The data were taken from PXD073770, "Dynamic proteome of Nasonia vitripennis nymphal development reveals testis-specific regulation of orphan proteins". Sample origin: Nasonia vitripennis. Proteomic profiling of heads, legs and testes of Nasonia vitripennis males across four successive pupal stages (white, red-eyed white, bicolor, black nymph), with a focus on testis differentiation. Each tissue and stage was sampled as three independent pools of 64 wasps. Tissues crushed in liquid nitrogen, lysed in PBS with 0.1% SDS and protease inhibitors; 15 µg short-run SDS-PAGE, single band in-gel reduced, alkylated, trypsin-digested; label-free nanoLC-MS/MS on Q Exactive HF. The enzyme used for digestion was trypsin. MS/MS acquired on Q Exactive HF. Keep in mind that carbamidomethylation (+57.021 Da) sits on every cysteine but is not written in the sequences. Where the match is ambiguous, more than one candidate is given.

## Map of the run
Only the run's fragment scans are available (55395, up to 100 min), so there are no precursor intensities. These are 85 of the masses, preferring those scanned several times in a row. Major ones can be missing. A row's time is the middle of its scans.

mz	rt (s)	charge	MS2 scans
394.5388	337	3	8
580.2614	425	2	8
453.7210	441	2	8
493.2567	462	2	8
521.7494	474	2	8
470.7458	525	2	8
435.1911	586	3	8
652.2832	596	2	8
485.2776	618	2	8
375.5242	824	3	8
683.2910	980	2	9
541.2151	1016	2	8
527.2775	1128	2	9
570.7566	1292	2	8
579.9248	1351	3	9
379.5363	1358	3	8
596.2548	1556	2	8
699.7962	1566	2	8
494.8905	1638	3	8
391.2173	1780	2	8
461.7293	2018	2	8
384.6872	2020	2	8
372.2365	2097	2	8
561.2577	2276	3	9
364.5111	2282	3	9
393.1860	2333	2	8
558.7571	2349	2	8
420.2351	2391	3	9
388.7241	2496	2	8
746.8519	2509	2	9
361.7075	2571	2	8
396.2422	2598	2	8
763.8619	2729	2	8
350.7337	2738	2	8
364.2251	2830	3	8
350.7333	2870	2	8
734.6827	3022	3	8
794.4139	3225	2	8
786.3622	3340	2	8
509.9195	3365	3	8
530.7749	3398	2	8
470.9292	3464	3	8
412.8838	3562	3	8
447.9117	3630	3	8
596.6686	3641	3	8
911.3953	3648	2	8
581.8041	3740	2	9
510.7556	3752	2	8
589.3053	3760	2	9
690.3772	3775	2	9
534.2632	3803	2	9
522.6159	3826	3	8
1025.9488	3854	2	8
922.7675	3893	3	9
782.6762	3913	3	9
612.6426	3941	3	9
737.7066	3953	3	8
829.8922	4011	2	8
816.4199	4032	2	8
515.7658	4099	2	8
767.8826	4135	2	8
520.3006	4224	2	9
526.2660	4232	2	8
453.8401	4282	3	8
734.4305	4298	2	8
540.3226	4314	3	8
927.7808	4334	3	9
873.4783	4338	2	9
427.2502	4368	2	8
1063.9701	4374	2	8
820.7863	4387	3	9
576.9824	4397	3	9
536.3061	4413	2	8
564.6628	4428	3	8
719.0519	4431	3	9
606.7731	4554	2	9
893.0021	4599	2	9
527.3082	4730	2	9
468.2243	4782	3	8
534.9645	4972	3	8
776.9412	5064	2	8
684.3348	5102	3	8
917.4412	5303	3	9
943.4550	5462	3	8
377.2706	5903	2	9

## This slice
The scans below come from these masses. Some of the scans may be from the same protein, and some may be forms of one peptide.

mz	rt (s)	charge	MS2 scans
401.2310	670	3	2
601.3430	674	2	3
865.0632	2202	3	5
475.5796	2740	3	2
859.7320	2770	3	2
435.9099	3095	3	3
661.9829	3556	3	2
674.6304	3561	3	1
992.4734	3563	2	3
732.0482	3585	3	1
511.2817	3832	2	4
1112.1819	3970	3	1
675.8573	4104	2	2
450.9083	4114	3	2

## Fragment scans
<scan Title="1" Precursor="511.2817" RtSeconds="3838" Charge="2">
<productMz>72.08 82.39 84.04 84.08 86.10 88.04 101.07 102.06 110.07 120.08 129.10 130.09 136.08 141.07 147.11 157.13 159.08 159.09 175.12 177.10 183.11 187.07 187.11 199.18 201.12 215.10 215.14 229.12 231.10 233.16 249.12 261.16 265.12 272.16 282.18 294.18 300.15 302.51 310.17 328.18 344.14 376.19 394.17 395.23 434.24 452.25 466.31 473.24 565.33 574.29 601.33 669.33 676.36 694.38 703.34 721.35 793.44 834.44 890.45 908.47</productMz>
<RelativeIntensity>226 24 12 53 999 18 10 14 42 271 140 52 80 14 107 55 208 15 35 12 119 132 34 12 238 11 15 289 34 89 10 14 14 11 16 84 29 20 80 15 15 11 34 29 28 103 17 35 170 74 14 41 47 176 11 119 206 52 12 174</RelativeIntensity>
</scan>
Peak assignments: 147.11: y1 +K, 294.18: y2 +F, 395.23: y3 +T, 452.25: y4 +G, 565.33: y5 +L, 694.38: y6 +E, 793.44: y7 +V, 908.47: y8 +D, 229.12: b2 +LD, 328.18: b3 +V, 129.10: y1-H2O, 130.09: y1-NH3, 434.24: y4-H2O, 676.36: y6-H2O, 310.17: b3-H2O, 201.12: a2, 141.07: internal-GT-H2O, 159.08: internal-GT, 187.11: internal-DV-CO, 215.10: internal-DV, 249.12: internal-TF, 272.16: internal-LGT, 300.15: internal-ELG, 344.14: internal-DVE, 72.08: immonium V, 84.04: immonium E-H2O, 84.08: immonium K-NH3, 86.10: immonium L/I, 88.04: immonium D, 102.06: immonium E, 120.08: immonium F
Assignment: LDVELGTFK
Confidence: secure

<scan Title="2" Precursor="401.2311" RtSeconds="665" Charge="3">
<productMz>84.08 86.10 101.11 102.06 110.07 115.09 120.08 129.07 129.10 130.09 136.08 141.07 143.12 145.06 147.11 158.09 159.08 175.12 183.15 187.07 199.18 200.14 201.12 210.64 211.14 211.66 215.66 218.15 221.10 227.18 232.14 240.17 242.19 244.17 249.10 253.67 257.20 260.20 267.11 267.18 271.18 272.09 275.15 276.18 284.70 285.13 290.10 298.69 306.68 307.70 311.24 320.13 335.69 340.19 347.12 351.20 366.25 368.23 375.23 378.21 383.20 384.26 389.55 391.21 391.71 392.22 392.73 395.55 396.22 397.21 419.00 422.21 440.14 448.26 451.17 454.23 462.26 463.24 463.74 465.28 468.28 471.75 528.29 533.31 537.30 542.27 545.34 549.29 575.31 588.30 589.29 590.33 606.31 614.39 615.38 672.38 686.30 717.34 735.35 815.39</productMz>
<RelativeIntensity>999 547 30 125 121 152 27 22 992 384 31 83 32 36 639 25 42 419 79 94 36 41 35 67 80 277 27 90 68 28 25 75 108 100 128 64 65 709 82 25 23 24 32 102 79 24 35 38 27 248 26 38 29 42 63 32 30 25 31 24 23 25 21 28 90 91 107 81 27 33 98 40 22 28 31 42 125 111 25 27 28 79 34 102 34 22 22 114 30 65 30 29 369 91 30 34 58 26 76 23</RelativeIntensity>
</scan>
Peak assignments: 147.11: y1 +K, 260.20: y2 +L, 375.23: y3 +D, 462.26: y4 +S, 549.29: y5 +S, 275.15: y5++, 606.31: y6 +G, 735.35: y7 +E, 537.30: y10++ +KPL, 257.20: b2 +KK, 129.10: b2++, 298.69: b5++ +PLE, 471.75: b9++, 528.29: b10++ +L, 130.09: y1-NH3, 242.19: y2-H2O, 588.30: y6-H2O, 589.29: y6-NH3, 717.34: y7-H2O, 240.17: b2-NH3, 101.11: a1, 395.55: parent-NH3+++, 145.06: internal-GS, 159.08: internal-EG-CO, 183.15: internal-PL-CO, 187.07: internal-EG, 211.14: internal-PL, 272.09: internal-SSD-H2O, 290.10: internal-SSD, 340.19: internal-PLE, 397.21: internal-PLEG, 468.28: internal-KPLE, 84.08: immonium K-NH3, 86.10: immonium L/I, 102.06: immonium E
Assignment: KKPLEGSSDLK
Confidence: secure

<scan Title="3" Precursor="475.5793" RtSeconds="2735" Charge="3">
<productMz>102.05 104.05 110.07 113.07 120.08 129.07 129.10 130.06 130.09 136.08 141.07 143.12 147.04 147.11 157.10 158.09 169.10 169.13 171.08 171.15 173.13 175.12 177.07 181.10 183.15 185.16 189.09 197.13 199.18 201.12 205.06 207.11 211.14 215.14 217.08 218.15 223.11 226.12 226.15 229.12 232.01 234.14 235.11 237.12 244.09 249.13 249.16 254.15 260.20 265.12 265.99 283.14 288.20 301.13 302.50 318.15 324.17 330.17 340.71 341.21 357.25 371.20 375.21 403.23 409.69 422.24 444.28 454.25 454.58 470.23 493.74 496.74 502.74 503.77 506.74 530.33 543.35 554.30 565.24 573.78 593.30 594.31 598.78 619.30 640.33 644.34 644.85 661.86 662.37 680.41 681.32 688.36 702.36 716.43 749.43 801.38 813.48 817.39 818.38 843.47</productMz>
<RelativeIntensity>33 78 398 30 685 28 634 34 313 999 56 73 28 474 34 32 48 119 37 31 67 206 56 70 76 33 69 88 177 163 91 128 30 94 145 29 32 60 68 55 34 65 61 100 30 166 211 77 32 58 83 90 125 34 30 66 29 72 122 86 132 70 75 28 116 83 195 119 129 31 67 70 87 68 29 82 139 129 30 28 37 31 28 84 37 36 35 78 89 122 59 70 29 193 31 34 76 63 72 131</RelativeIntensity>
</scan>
Peak assignments: 147.11: y1 +K, 260.20: y2 +L, 357.25: y3 +P, 444.28: y4 +S, 543.35: y5 +V, 680.41: y6 +H, 340.71: y6++, 843.47: y7 +Y, 422.24: y7++, 503.77: y8++ +Y, 554.30: y9++ +T, 205.06: b2 +M[Oxidation]G, 318.15: b3 +L, 129.10: y1-H2O, 130.09: y1-NH3, 141.07: b2-CH4SO, 254.15: b3-CH4SO, 818.38: b7-CH4SO, 177.07: a2, 454.25: parent-CH4SO+++, 324.17: internal-HVS, 565.24: internal-TYYH, 104.05: immonium M, 110.07: immonium H, 136.08: immonium Y, 454.58: parent-CH4SO+++ iso1
Assignment: M[Oxidation]GLTYYHVSPLK
Confidence: secure

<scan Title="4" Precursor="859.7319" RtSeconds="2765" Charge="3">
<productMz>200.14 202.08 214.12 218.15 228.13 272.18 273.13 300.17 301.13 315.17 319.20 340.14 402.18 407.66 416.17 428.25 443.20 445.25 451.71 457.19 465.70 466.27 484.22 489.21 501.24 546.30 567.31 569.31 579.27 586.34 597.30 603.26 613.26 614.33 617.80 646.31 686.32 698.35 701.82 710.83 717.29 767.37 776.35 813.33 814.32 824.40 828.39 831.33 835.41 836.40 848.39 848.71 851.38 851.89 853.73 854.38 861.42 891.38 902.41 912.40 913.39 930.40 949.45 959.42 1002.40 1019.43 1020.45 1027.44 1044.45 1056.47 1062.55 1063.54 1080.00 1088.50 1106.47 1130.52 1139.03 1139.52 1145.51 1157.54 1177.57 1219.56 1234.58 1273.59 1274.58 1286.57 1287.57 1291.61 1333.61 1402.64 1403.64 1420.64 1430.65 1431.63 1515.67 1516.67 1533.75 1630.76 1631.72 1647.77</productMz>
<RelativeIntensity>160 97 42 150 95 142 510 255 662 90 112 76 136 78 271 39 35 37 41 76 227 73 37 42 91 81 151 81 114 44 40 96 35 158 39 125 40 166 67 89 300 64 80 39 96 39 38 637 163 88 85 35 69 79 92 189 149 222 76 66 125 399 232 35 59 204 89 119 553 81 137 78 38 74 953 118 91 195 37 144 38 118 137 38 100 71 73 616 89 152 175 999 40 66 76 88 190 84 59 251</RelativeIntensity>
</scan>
Peak assignments: 218.15: y2 +AK, 319.20: y3 +T, 466.27: y4 +F, 567.31: y5 +T, 698.35: y6 +M, 835.41: y7 +H, 949.45: y8 +N, 1062.55: y9 +I, 1177.57: y10 +D, 1234.58: y11 +G, 617.80: y11++, 1291.61: y12 +G, 646.31: y12++, 1420.64: y13 +E, 710.83: y13++, 1533.75: y14 +I, 767.37: y14++, 1647.77: y15 +N, 824.40: y15++, 1088.50: y20++, 1139.03: y21++ +T, 301.13: b2 +HY, 402.18: b3 +T, 489.21: b4 +S, 603.26: b5 +N, 717.29: b6 +N, 831.33: b7 +N, 416.17: b7++, 930.40: b8 +V, 465.70: b8++, 1044.45: b9 +N, 1157.54: b10 +I, 579.27: b10++, 1286.57: b11 +E, 1515.67: b14 +GGD, 1056.47: b19++, 200.14: y2-H2O, 1273.59: y12-H2O, 1274.58: y12-NH3, 1402.64: y13-H2O, 1403.64: y13-NH3, 701.82: y13-H2O++, 1630.76: y15-NH3, 1080.00: y20-NH3++, 1130.52: y21-NH3++, 813.33: b7-H2O, 814.32: b7-NH3, 407.66: b7-NH3++, 912.40: b8-H2O, 913.39: b8-NH3, 457.19: b8-NH3++, 1027.44: b9-NH3, 1139.52: b10-H2O, 273.13: a2, 902.41: a8, 853.73: parent-H2O+++, 202.08: internal-SN, 214.12: internal-NV, 228.13: internal-NI, 1287.57: b11 iso1, 1516.67: b14 iso1
Assignment: HYTSNNNVNIEGGDINHMTFTAK
Confidence: secure

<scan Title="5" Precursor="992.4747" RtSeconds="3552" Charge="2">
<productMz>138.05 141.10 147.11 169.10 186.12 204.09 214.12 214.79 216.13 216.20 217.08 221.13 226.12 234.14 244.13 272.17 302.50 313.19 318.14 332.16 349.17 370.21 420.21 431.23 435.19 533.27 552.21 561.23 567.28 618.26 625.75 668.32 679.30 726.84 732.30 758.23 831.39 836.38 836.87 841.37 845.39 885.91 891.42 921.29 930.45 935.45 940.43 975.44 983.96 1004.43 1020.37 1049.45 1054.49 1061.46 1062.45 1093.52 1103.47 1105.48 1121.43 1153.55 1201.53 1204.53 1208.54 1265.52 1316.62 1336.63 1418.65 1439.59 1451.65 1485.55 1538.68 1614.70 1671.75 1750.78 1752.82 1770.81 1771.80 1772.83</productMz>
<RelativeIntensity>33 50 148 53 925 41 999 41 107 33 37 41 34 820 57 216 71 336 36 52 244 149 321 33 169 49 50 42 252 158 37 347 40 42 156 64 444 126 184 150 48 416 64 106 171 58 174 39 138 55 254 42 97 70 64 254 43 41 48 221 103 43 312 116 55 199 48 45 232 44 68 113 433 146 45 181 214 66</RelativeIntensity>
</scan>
Peak assignments: 147.11: y1 +K, 234.14: y2 +S, 349.17: y3 +D, 420.21: y4 +A, 567.28: y5 +F, 668.32: y6 +T, 831.39: y7 +Y, 930.45: y8 +V, 1093.52: y9 +Y, 1208.54: y10 +D, 1336.63: y11 +K, 1451.65: y12 +D, 1614.70: y13 +Y, 1671.75: y14 +G, 836.38: y14++, 1770.81: y15 +V, 885.91: y15++, 935.45: y16++ +V, 214.12: b2 +NV, 313.19: b3 +V, 370.21: b4 +G, 533.27: b5 +Y, 891.42: b8 +DKD, 1054.49: b9 +Y, 1153.55: b10 +V, 1316.62: b11 +Y, 1750.78: b15, 216.13: y2-H2O, 1752.82: y15-H2O, 186.12: a2, 983.96: parent-NH3++, 244.13: internal-DK, 435.19: internal-VGYD, 836.87: y14++ iso1, 1771.80: y15 iso1
Assignment: NVVGYDKDYVYTFADSK
Confidence: secure
Another precursor seems to contribute: HGM[Oxidation]EDGDYVTFSEVQGM[Oxidation]SELNGCEPR (3+), giving 272.17: y2, 618.26: y5, 758.23: b7, 845.39: y7, 1020.37: b9, 1061.46: y9, 1265.52: y11

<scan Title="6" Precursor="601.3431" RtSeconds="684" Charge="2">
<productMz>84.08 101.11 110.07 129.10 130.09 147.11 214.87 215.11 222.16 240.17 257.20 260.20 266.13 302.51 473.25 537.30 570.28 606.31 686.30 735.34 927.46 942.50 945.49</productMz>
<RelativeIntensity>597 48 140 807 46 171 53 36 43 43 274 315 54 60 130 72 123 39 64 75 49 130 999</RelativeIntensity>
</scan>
Same neutral mass as scan 2, in a different charge state and at about the same time. Shared peaks include that scan's b2, y1, y2, y6, y7 and y10++.
Peak assignments: 147.11: y1 +K, 260.20: y2 +L, 606.31: y6, 735.34: y7 +E, 945.49: y9 +PL, 473.25: y9++, 537.30: y10++ +K, 257.20: b2 +KK, 942.50: b9, 129.10: y1-H2O, 130.09: y1-NH3, 240.17: b2-NH3, 101.11: a1, 84.08: immonium K-NH3
Assignment: KKPLEGSSDLK
Confidence: secure

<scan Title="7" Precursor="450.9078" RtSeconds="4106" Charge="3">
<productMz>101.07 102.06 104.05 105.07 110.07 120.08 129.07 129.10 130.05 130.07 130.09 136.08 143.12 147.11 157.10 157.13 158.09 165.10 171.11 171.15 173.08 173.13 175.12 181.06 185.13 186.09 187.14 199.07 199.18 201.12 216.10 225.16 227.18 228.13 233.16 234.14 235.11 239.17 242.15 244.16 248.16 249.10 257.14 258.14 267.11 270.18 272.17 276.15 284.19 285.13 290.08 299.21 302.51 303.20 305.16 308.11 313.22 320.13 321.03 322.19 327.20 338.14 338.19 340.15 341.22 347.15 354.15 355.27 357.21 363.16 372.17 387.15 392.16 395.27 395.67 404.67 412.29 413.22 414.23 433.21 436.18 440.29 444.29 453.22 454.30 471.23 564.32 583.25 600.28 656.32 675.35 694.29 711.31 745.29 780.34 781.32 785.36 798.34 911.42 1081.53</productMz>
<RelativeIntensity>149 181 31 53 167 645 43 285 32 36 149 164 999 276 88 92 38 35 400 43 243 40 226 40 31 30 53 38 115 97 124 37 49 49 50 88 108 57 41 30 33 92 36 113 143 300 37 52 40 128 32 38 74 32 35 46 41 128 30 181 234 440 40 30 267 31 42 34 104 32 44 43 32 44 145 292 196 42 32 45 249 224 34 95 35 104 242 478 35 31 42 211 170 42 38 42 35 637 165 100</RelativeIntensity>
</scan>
Peak assignments: 147.11: y1 +K, 276.15: y2 +E, 436.18: y3 +C, 583.25: y4 +F, 711.31: y5 +Q, 798.34: y6 +S, 911.42: y7 +I, 1081.53: y9 +GL, 171.11: b2 +AV, 270.18: b3 +V, 327.20: b4 +G, 440.29: b5 +L, 129.10: y1-H2O, 130.09: y1-NH3, 258.14: y2-H2O, 694.29: y5-NH3, 347.15: y5-H2O++, 143.12: a2, 299.21: a4, 412.29: a5, 157.10: internal-VG, 173.13: internal-IS-CO, 199.18: internal-LI-CO, 201.12: internal-IS, 216.10: internal-SQ, 227.18: internal-LI, 284.19: internal-GLI, 308.11: internal-FC, 363.16: internal-SQF, 101.07: immonium Q, 102.06: immonium E, 120.08: immonium F
Assignment: AVVGLISQFCEK
Confidence: secure
Another precursor seems to contribute: HFSVEGQLEFR (3+), giving 175.12: y1, 285.13: b2, 322.19: y2, 372.17: b3, 471.23: b4, 564.32: y4, 600.28: b5, 785.36: b7

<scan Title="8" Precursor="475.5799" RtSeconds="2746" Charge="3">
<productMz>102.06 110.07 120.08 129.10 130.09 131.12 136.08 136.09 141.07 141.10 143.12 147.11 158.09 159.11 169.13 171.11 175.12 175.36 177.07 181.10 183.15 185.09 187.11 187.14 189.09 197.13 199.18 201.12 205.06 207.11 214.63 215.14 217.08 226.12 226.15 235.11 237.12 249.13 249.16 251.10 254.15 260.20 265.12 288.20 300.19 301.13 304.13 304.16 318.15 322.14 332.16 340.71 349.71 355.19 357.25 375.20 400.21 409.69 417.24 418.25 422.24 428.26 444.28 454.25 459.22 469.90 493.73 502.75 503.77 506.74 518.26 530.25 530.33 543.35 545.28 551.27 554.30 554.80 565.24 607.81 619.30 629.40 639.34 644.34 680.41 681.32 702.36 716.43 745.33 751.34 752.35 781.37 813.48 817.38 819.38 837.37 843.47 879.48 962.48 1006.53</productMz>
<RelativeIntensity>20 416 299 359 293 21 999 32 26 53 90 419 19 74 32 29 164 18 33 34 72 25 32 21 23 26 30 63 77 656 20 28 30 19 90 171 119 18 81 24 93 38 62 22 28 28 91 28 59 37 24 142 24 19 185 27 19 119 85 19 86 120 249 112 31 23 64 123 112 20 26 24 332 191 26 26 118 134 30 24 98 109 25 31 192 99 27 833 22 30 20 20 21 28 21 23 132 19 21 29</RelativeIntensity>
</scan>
The same precursor as scan 3 and at about the same time. Recurring here: that scan's y4, y5, y6, y6++, y7, y7++, y8++ and y9++.
Peak assignments: 147.11: y1 +K, 260.20: y2 +L, 357.25: y3 +P, 444.28: y4 +S, 543.35: y5 +V, 680.41: y6 +H, 340.71: y6++, 843.47: y7 +Y, 422.24: y7++, 1006.53: y8 +Y, 503.77: y8++, 554.30: y9++ +T, 639.34: y11++ +GL, 205.06: b2 +M[Oxidation]G, 318.15: b3 +L, 745.33: b6 +TYY, 129.10: y1-H2O, 130.09: y1-NH3, 545.28: y9-H2O++, 141.07: b2-CH4SO, 254.15: b3-CH4SO, 355.19: b4-CH4SO, 518.26: b5-CH4SO, 681.32: b6-CH4SO, 177.07: a2, 454.25: parent-CH4SO+++, 469.90: parent-NH3+++, 565.24: internal-TYYH, 110.07: immonium H, 136.08: immonium Y, 554.80: y9++ iso1
Assignment: M[Oxidation]GLTYYHVSPLK
Confidence: secure

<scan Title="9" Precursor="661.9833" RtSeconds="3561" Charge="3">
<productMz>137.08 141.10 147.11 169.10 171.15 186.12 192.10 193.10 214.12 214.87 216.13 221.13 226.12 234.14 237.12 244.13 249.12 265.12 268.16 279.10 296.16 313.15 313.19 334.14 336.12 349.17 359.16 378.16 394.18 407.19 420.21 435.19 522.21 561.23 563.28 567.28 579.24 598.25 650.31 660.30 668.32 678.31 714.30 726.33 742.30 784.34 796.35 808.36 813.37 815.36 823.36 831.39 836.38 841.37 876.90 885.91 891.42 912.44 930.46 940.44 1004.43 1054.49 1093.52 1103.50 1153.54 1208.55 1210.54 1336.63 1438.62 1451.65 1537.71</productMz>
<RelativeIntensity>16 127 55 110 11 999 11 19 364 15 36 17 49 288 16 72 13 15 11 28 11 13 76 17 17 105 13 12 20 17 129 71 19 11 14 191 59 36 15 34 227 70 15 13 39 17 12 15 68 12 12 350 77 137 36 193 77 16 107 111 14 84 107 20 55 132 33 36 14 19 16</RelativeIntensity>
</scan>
Same neutral mass as scan 5, in a different charge state and at about the same time. Recurring here: that scan's y7, y8, y9, y10, y11, y12, y14++ and y15++.
Peak assignments: 147.11: y1 +K, 234.14: y2 +S, 349.17: y3 +D, 420.21: y4 +A, 567.28: y5 +F, 668.32: y6 +T, 831.39: y7 +Y, 930.46: y8 +V, 1093.52: y9 +Y, 1208.55: y10 +D, 1336.63: y11 +K, 1451.65: y12 +D, 726.33: y12++, 836.38: y14++ +GY, 885.91: y15++ +V, 214.12: b2 +NV, 313.19: b3 +V, 891.42: b8, 1054.49: b9 +Y, 1153.54: b10 +V, 216.13: y2-H2O, 650.31: y6-H2O, 813.37: y7-H2O, 407.19: y7-H2O++, 912.44: y8-H2O, 876.90: y15-H2O++, 296.16: b3-NH3, 186.12: a2, 221.13: internal-TF-CO, 237.12: internal-YT-CO, 244.13: internal-DK, 249.12: internal-TF, 265.12: internal-YT, 279.10: internal-YD, 334.14: internal-FAD, 336.12: internal-GYD, 359.16: internal-DKD, 378.16: internal-DYV, 435.19: internal-VGYD
Assignment: NVVGYDKDYVYTFADSK
Confidence: secure

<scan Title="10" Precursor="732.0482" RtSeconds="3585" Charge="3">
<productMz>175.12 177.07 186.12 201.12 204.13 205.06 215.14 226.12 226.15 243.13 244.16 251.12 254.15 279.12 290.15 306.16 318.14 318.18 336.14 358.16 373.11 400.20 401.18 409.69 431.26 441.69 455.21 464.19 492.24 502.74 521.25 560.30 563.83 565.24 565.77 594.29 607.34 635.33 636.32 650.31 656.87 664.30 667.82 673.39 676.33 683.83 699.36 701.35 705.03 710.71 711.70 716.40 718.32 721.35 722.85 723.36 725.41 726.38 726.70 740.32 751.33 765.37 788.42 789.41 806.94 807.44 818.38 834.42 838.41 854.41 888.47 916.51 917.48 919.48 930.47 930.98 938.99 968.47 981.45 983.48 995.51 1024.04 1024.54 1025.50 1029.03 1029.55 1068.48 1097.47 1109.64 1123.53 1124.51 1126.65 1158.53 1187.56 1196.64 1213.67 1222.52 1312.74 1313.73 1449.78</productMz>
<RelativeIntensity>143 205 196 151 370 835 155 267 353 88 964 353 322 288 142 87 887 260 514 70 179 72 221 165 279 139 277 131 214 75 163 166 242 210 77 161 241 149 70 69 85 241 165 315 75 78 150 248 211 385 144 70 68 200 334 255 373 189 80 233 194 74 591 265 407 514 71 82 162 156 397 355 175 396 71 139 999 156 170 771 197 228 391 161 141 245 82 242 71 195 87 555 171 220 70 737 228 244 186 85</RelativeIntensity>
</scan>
Compared with scan 8, this peptide measures about 769.40 Da heavier. Shared peaks include that scan's b2 and b3. Shifted by that mass, divided by the ion's charge: that scan's y1 to 916.51 (y8 here), y3 to 1126.65 (y10 here), y4 to 1213.67 (y11 here), y5 to 1312.74 (y12 here), y6++ to 725.41 (y13++ here).
Peak assignments: 204.13: y2 +GK, 318.18: y3 +N, 431.26: y4 +I, 560.30: y5 +E, 673.39: y6 +L, 788.42: y7 +D, 916.51: y8 +K, 1126.65: y10 +PL, 563.83: y10++, 1213.67: y11 +S, 607.34: y11++, 1312.74: y12 +V, 656.87: y12++, 1449.78: y13 +H, 725.41: y13++, 806.94: y14++ +Y, 888.47: y15++ +Y, 1024.04: y18++ +GLT, 205.06: b2 +M[Oxidation]G, 318.14: b3 +L, 441.69: b7++, 981.45: b8 +V, 1068.48: b9 +S, 938.99: b16++, 186.12: y2-H2O, 1109.64: y10-NH3, 1196.64: y11-NH3, 716.40: y13-H2O++, 254.15: b3-CH4SO, 401.18: b4-H2O, 930.47: b16-NH3++, 177.07: a2, 290.15: a3, 710.71: parent-CH4SO+++, 726.38: parent-NH3+++, 215.14: internal-LT, 243.13: internal-LE, 358.16: internal-DLE, 400.20: internal-YHV, 464.19: internal-YYH, 565.24: internal-TYYH, 807.44: y14++ iso1, 1024.54: y18++ iso1
Assignment: M[Oxidation]GLTYYHVSPLKDLEINGK
Confidence: secure

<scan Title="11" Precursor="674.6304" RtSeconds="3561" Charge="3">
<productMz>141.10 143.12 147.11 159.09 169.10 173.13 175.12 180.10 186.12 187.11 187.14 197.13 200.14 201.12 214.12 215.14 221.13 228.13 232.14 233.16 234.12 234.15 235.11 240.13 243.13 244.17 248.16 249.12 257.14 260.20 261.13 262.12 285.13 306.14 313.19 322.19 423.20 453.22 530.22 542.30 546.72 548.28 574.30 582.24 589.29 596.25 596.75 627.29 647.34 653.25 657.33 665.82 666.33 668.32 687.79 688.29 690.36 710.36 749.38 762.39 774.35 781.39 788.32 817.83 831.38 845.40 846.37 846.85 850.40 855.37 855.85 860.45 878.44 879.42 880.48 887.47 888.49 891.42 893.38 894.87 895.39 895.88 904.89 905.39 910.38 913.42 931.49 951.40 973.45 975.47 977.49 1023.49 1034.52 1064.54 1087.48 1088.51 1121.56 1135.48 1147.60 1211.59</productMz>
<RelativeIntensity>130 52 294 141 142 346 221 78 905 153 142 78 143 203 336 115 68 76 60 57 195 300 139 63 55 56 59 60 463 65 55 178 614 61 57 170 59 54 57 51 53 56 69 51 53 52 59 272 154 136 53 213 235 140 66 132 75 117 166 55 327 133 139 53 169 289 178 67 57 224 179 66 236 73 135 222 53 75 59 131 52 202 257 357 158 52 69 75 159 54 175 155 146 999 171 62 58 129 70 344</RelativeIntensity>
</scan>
Against scan 5, this peptide measures about 37.93 Da heavier. Recurring here: scan 5's b2, b3, y1, y2, y6 and y7. Moved by the same mass, divided by the ion's charge: that scan's y15++ to 904.89.
Peak assignments: 147.11: y1 +K, 234.15: y2 +S, 668.32: y6, 831.38: y7 +Y, 687.79: y11++, 855.37: y14++ +GYD, 904.89: y15++ +V, 214.12: b2 +NV, 313.19: b3 +V, 546.72: b9++, 596.25: b10++ +V, 894.87: b15++, 913.42: y8-NH3, 817.83: y13-H2O++, 846.85: y14-NH3++, 895.88: y15-H2O++, 186.12: a2, 596.75: b10++ iso1, 905.39: y15++ iso1
Assignment: NVVGYDKDYVYTFADSK and a calcium ion in place of two protons (+37.947 Da), position not fixed by the fragments
Confidence: probable

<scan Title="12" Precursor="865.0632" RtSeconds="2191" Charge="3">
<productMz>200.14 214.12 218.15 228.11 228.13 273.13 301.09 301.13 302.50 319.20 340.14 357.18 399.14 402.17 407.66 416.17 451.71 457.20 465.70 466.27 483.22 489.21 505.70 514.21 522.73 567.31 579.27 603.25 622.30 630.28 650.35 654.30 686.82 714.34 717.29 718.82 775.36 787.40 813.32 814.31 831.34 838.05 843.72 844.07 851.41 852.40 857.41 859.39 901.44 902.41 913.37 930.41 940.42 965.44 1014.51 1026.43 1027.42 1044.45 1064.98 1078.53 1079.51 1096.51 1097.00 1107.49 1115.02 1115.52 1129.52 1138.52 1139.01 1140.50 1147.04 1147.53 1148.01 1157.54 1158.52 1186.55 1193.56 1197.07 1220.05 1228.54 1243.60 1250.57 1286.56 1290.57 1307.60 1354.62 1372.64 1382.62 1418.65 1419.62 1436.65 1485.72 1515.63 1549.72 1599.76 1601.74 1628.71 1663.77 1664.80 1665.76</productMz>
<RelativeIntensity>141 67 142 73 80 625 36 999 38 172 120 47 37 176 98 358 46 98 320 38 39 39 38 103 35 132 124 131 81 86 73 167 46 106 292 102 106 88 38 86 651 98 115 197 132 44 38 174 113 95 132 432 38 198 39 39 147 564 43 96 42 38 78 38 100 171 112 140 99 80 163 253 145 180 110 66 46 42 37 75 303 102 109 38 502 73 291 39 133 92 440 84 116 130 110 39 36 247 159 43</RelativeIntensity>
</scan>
Against scan 4, this peptide measures about 15.99 Da heavier. Recurring here: scan 4's b10, b10++, b11, b14, y2, y3, y4 and y5. Moved by the same mass: that scan's y6 to 714.34, y7 to 851.41, y8 to 965.44, y9 to 1078.53, y10 to 1193.56.
Peak assignments: 218.15: y2 +AK, 319.20: y3 +T, 466.27: y4 +F, 567.31: y5 +T, 714.34: y6 +M[Oxidation], 851.41: y7 +H, 965.44: y8 +N, 483.22: y8++, 1078.53: y9 +I, 1193.56: y10 +D, 1250.57: y11 +G, 1307.60: y12 +G, 654.30: y12++, 1436.65: y13 +E, 718.82: y13++, 1549.72: y14 +I, 775.36: y14++, 1663.77: y15 +N, 1096.51: y20++, 1147.04: y21++ +T, 1228.54: y22++ +Y, 301.13: b2 +HY, 402.17: b3 +T, 489.21: b4 +S, 603.25: b5 +N, 717.29: b6 +N, 831.34: b7 +N, 416.17: b7++, 930.41: b8 +V, 465.70: b8++, 1044.45: b9 +N, 522.73: b9++, 1157.54: b10 +I, 579.27: b10++, 1286.56: b11 +E, 1515.63: b14 +GGD, 1628.71: b15 +I, 940.42: b17++ +NH, 200.14: y2-H2O, 650.35: y6-CH4SO, 1243.60: y12-CH4SO, 1290.57: y12-NH3, 1372.64: y13-CH4SO, 1418.65: y13-H2O, 1419.62: y13-NH3, 1485.72: y14-CH4SO, 1599.76: y15-CH4SO, 1115.02: y21-CH4SO++, 1138.52: y21-NH3++, 1220.05: y22-NH3++, 813.32: b7-H2O, 814.31: b7-NH3, 407.66: b7-NH3++, 913.37: b8-NH3, 457.20: b8-NH3++, 1026.43: b9-H2O, 1027.42: b9-NH3, 514.21: b9-NH3++, 1140.50: b10-NH3, 1382.62: b13-H2O, 273.13: a2, 902.41: a8, 843.72: parent-CH4SO+++, 859.39: parent-NH3+++, 214.12: internal-NV, 228.13: internal-NI, 357.18: internal-NIE, 399.14: internal-NHM[Oxidation], 1115.52: y21-CH4SO++ iso1
Assignment: HYTSNNNVNIEGGDINHM[Oxidation]TFTAK
Confidence: secure

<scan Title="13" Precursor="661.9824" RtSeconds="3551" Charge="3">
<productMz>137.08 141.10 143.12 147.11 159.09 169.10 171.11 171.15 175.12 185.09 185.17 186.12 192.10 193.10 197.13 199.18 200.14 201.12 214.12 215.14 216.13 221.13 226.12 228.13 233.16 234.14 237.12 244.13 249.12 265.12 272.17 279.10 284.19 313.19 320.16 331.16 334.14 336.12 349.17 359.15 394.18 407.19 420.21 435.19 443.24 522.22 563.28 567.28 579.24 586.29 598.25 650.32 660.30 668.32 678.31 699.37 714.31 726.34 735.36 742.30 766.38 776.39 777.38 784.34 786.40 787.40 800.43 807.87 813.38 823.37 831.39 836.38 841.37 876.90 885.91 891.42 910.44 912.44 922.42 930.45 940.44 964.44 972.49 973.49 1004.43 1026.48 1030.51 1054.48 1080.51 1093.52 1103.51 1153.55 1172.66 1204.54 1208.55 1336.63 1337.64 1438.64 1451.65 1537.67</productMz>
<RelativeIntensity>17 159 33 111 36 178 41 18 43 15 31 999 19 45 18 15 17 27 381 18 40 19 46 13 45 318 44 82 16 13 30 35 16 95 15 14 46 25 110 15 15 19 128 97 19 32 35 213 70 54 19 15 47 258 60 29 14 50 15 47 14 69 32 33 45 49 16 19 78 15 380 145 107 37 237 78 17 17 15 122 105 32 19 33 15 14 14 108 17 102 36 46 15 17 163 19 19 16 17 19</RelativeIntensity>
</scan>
The same precursor as scan 9 and at about the same time. Recurring here: scan 9's y8, y9, y10, y11, y12, y12++, y14++ and y15++.
Peak assignments: 147.11: y1 +K, 234.14: y2 +S, 349.17: y3 +D, 420.21: y4 +A, 567.28: y5 +F, 668.32: y6 +T, 831.39: y7 +Y, 930.45: y8 +V, 1093.52: y9 +Y, 1208.55: y10 +D, 1336.63: y11 +K, 1451.65: y12 +D, 726.34: y12++, 807.87: y13++ +Y, 836.38: y14++ +G, 885.91: y15++ +V, 214.12: b2 +NV, 313.19: b3 +V, 776.39: b7, 891.42: b8 +D, 1054.48: b9 +Y, 1153.55: b10 +V, 216.13: y2-H2O, 331.16: y3-H2O, 650.32: y6-H2O, 813.38: y7-H2O, 407.19: y7-H2O++, 912.44: y8-H2O, 876.90: y15-H2O++, 186.12: a2, 1026.48: a9, 221.13: internal-TF-CO, 237.12: internal-YT-CO, 244.13: internal-DK, 249.12: internal-TF, 265.12: internal-YT, 279.10: internal-YD, 320.16: internal-VGY, 334.14: internal-FAD, 336.12: internal-GYD, 359.15: internal-DKD, 435.19: internal-VGYD, 1337.64: y11 iso1
Assignment: NVVGYDKDYVYTFADSK
Confidence: secure

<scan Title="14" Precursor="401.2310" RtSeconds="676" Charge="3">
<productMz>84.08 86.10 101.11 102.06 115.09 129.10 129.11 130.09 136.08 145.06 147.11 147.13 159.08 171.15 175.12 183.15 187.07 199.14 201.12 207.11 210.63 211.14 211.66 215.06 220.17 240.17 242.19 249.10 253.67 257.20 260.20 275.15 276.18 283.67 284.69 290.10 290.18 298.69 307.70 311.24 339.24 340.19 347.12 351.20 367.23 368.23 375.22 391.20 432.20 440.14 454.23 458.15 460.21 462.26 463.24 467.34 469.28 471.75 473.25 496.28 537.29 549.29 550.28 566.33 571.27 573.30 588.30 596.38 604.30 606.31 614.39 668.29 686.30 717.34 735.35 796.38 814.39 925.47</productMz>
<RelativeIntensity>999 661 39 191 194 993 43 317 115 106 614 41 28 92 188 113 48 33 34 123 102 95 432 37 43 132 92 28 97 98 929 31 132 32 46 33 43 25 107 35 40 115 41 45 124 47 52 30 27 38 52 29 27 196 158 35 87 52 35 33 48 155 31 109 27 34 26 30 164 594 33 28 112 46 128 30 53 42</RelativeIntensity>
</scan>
The same precursor as scan 2 and at about the same time. Shared peaks include that scan's y2, y3, y4, y5, y5++, y6, y7 and y10++.
Peak assignments: 147.11: y1 +K, 260.20: y2 +L, 375.22: y3 +D, 462.26: y4 +S, 549.29: y5 +S, 275.15: y5++, 606.31: y6 +G, 735.35: y7 +E, 473.25: y9++ +PL, 537.29: y10++ +K, 257.20: b2 +KK, 129.10: b2++, 467.34: b4 +PL, 596.38: b5 +E, 298.69: b5++, 471.75: b9++, 130.09: y1-NH3, 242.19: y2-H2O, 588.30: y6-H2O, 717.34: y7-H2O, 240.17: b2-NH3, 290.18: b5-NH3++, 925.47: b9-NH3, 463.24: b9-NH3++, 101.11: a1, 145.06: internal-GS, 159.08: internal-EG-CO, 183.15: internal-PL-CO, 187.07: internal-EG, 211.14: internal-PL, 290.10: internal-SSD, 340.19: internal-PLE, 347.12: internal-GSSD, 571.27: internal-PLEGSS, 84.08: immonium K-NH3, 86.10: immonium L/I, 102.06: immonium E
Assignment: KKPLEGSSDLK
Confidence: secure

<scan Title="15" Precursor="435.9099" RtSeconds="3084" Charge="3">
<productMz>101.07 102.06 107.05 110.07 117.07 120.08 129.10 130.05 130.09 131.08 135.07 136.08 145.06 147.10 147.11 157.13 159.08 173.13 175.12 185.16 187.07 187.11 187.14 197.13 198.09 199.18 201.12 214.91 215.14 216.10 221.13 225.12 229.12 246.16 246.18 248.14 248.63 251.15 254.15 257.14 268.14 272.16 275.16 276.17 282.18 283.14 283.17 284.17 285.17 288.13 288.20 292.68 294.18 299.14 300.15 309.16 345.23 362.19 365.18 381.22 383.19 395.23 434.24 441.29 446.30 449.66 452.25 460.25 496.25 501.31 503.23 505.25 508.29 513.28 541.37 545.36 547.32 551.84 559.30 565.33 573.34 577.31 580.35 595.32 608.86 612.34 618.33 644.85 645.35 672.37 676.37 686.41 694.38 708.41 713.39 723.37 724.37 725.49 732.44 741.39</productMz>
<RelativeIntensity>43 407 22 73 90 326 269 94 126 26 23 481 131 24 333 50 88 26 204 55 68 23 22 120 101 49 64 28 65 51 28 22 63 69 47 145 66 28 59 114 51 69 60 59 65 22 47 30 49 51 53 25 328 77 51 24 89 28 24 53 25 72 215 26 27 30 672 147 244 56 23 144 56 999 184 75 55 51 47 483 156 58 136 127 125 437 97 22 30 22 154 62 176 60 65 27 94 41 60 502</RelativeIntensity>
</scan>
Against scan 1, this peptide measures about 284.16 Da heavier. The peaks in common include that scan's y1, y2, y3, y4, y5 and y6. Moved by the same mass: scan 1's b2 to 513.28 (b4 here), b3 to 612.34 (b5 here).
Peak assignments: 147.11: y1 +K, 294.18: y2 +F, 395.23: y3 +T, 452.25: y4 +G, 565.33: y5 +L, 283.17: y5++, 694.38: y6 +E, 285.17: b2 +QR, 513.28: b4 +LD, 257.14: b4++, 612.34: b5 +V, 741.39: b6 +E, 129.10: y1-H2O, 130.09: y1-NH3, 276.17: y2-H2O, 434.24: y4-H2O, 547.32: y5-H2O, 676.37: y6-H2O, 268.14: b2-NH3, 381.22: b3-NH3, 496.25: b4-NH3, 248.14: b4-H2O++, 248.63: b4-NH3++, 595.32: b5-NH3, 723.37: b6-H2O, 724.37: b6-NH3, 362.19: b6-H2O++, 101.07: a1, 713.39: a6, 131.08: internal-GT-CO, 159.08: internal-GT, 201.12: internal-LD-CO, 229.12: internal-LD, 254.15: internal-LGT-H2O, 272.16: internal-LGT, 300.15: internal-ELG, 102.06: immonium E, 120.08: immonium F
Assignment: QRLDVELGTFK
Confidence: secure

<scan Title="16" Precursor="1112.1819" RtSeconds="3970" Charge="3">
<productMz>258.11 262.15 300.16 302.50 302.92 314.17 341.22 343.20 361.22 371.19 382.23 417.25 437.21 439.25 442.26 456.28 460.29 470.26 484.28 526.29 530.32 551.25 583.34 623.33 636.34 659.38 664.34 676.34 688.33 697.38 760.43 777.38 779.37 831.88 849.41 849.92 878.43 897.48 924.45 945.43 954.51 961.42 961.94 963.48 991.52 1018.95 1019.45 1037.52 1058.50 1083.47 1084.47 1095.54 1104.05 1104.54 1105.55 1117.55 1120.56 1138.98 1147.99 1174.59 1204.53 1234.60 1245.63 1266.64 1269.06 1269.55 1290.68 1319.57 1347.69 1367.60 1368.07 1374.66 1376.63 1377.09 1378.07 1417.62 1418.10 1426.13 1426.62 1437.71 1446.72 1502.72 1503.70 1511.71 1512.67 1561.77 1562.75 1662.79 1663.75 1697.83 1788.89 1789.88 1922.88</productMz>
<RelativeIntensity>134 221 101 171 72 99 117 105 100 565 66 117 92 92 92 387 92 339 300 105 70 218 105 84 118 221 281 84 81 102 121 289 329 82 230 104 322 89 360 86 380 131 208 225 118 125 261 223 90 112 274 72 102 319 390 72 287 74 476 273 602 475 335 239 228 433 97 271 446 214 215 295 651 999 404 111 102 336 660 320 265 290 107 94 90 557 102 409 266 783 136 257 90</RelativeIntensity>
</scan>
Peak assignments: 262.15: y2 +SR, 361.22: y3 +V, 460.29: y4 +V, 659.38: y6 +AQ, 760.43: y7 +T, 897.48: y8 +H, 954.51: y9 +G, 1117.55: y10 +Y, 1174.59: y11 +G, 1245.63: y12 +A, 623.33: y12++, 1374.66: y13 +E, 1502.72: y15 +GA, 1662.79: y16 +C, 831.88: y16++, 961.42: y18++ +CV, 1018.95: y19++ +D, 1083.47: y20++ +E, 1147.99: y21++ +E, 1204.53: y22++ +I, 1269.06: y23++ +E, 1319.57: y24++ +T, 1376.63: y25++ +N, 1426.13: y26++ +V, 314.17: b3 +IAE, 371.19: b4 +G, 484.28: b5 +L, 583.34: b6 +V, 697.38: b7 +N, 1138.98: y21-H2O++, 1367.60: y25-H2O++, 1368.07: y25-NH3++, 1417.62: y26-NH3++, 343.20: a4, 456.28: a5, 258.11: internal-AEG, 300.16: internal-EGL, 1019.45: y19++ iso1, 1426.62: y26++ iso1
Assignment: IAEGLVNTEIEEDCVCGAEAGYGHTAQVVSR
Confidence: secure

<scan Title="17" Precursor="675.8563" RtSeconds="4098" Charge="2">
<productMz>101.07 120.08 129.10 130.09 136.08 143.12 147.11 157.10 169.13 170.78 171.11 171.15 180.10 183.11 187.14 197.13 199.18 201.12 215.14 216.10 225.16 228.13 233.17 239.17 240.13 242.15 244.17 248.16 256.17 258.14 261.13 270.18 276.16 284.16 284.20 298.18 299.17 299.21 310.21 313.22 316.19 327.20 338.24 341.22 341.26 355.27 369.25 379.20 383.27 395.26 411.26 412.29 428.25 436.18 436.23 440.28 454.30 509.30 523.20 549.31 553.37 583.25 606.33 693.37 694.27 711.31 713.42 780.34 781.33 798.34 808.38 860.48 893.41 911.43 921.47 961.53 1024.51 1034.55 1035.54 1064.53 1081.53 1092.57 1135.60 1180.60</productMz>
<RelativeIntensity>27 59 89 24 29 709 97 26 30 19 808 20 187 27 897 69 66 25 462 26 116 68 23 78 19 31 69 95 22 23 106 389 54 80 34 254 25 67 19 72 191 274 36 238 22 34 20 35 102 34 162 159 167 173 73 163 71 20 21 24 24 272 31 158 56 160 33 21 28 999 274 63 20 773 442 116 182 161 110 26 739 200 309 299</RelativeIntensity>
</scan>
Same neutral mass as scan 7, in a different charge state and at about the same time. Recurring here: that scan's y1, y2, y3, y4, y5, y6, y7 and y9.
Peak assignments: 147.11: y1 +K, 276.16: y2 +E, 436.18: y3 +C, 583.25: y4 +F, 711.31: y5 +Q, 798.34: y6 +S, 911.43: y7 +I, 1024.51: y8 +L, 1081.53: y9 +G, 1180.60: y10 +V, 171.11: b2 +AV, 270.18: b3 +V, 327.20: b4 +G, 440.28: b5 +L, 553.37: b6 +I, 129.10: y1-H2O, 130.09: y1-NH3, 258.14: y2-H2O, 780.34: y6-H2O, 143.12: a2, 299.21: a4, 412.29: a5, 157.10: internal-VG, 183.11: internal-IS-H2O, 201.12: internal-IS, 216.10: internal-SQ, 256.17: internal-VVG, 284.20: internal-GLI, 383.27: internal-VGLI, 523.20: internal-SQFC, 101.07: immonium Q, 120.08: immonium F
Assignment: AVVGLISQFCEK
Confidence: secure
Another precursor seems to contribute: TLTIIDSGIGMTK (2+), giving 215.14: b2, 248.16: y2, 316.19: b3, 379.20: y3, 606.33: y6, 808.38: y8, 921.47: y9, 1034.55: y10, 1135.60: y11

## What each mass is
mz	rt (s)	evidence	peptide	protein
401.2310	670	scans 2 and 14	KKPLEGSSDLK	Apolipophorins (A0A7M7G5E8)
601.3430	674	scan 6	KKPLEGSSDLK	Apolipophorins (A0A7M7G5E8)
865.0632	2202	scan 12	HYTSNNNVNIEGGDINHM[Oxidation]TFTAK	Apolipophorins (A0A7M7G5E8)
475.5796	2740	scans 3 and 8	M[Oxidation]GLTYYHVSPLK	Apolipophorins (A0A7M7G5E8)
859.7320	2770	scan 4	HYTSNNNVNIEGGDINHMTFTAK	Apolipophorins (A0A7M7G5E8)
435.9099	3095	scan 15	QRLDVELGTFK	Apolipophorins (A0A7M7G5E8)
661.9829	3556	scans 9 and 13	NVVGYDKDYVYTFADSK	Apolipophorins (A0A7M7G5E8)
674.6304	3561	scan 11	NVVGYDKDYVYTFADSK + a calcium ion in place of two protons (+37.947 Da) (site open)	Apolipophorins (A0A7M7G5E8)
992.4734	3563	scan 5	NVVGYDKDYVYTFADSK	Apolipophorins (A0A7M7G5E8)
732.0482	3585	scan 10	M[Oxidation]GLTYYHVSPLKDLEINGK	Apolipophorins (A0A7M7G5E8)
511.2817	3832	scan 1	LDVELGTFK	Apolipophorins (A0A7M7G5E8)
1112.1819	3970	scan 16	IAEGLVNTEIEEDCVCGAEAGYGHTAQVVSR	Apolipophorins (A0A7M7G5E8)
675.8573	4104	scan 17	AVVGLISQFCEK	Apolipophorins (A0A7M7G5E8)
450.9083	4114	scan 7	AVVGLISQFCEK	Apolipophorins (A0A7M7G5E8)

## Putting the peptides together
- Scans 1, 2, 3, 4, 5, 6, 7, 8, 9, 10, 11, 12, 13, 14, 15, 16 and 17: 9 peptides of Apolipophorins (100120378, A0A7M7G5E8). These scans cover residues 3133-3155, 3180-3190, 3210-3221, 3244-3262, 3266-3293 and 3340-3370 of its 3385 residues.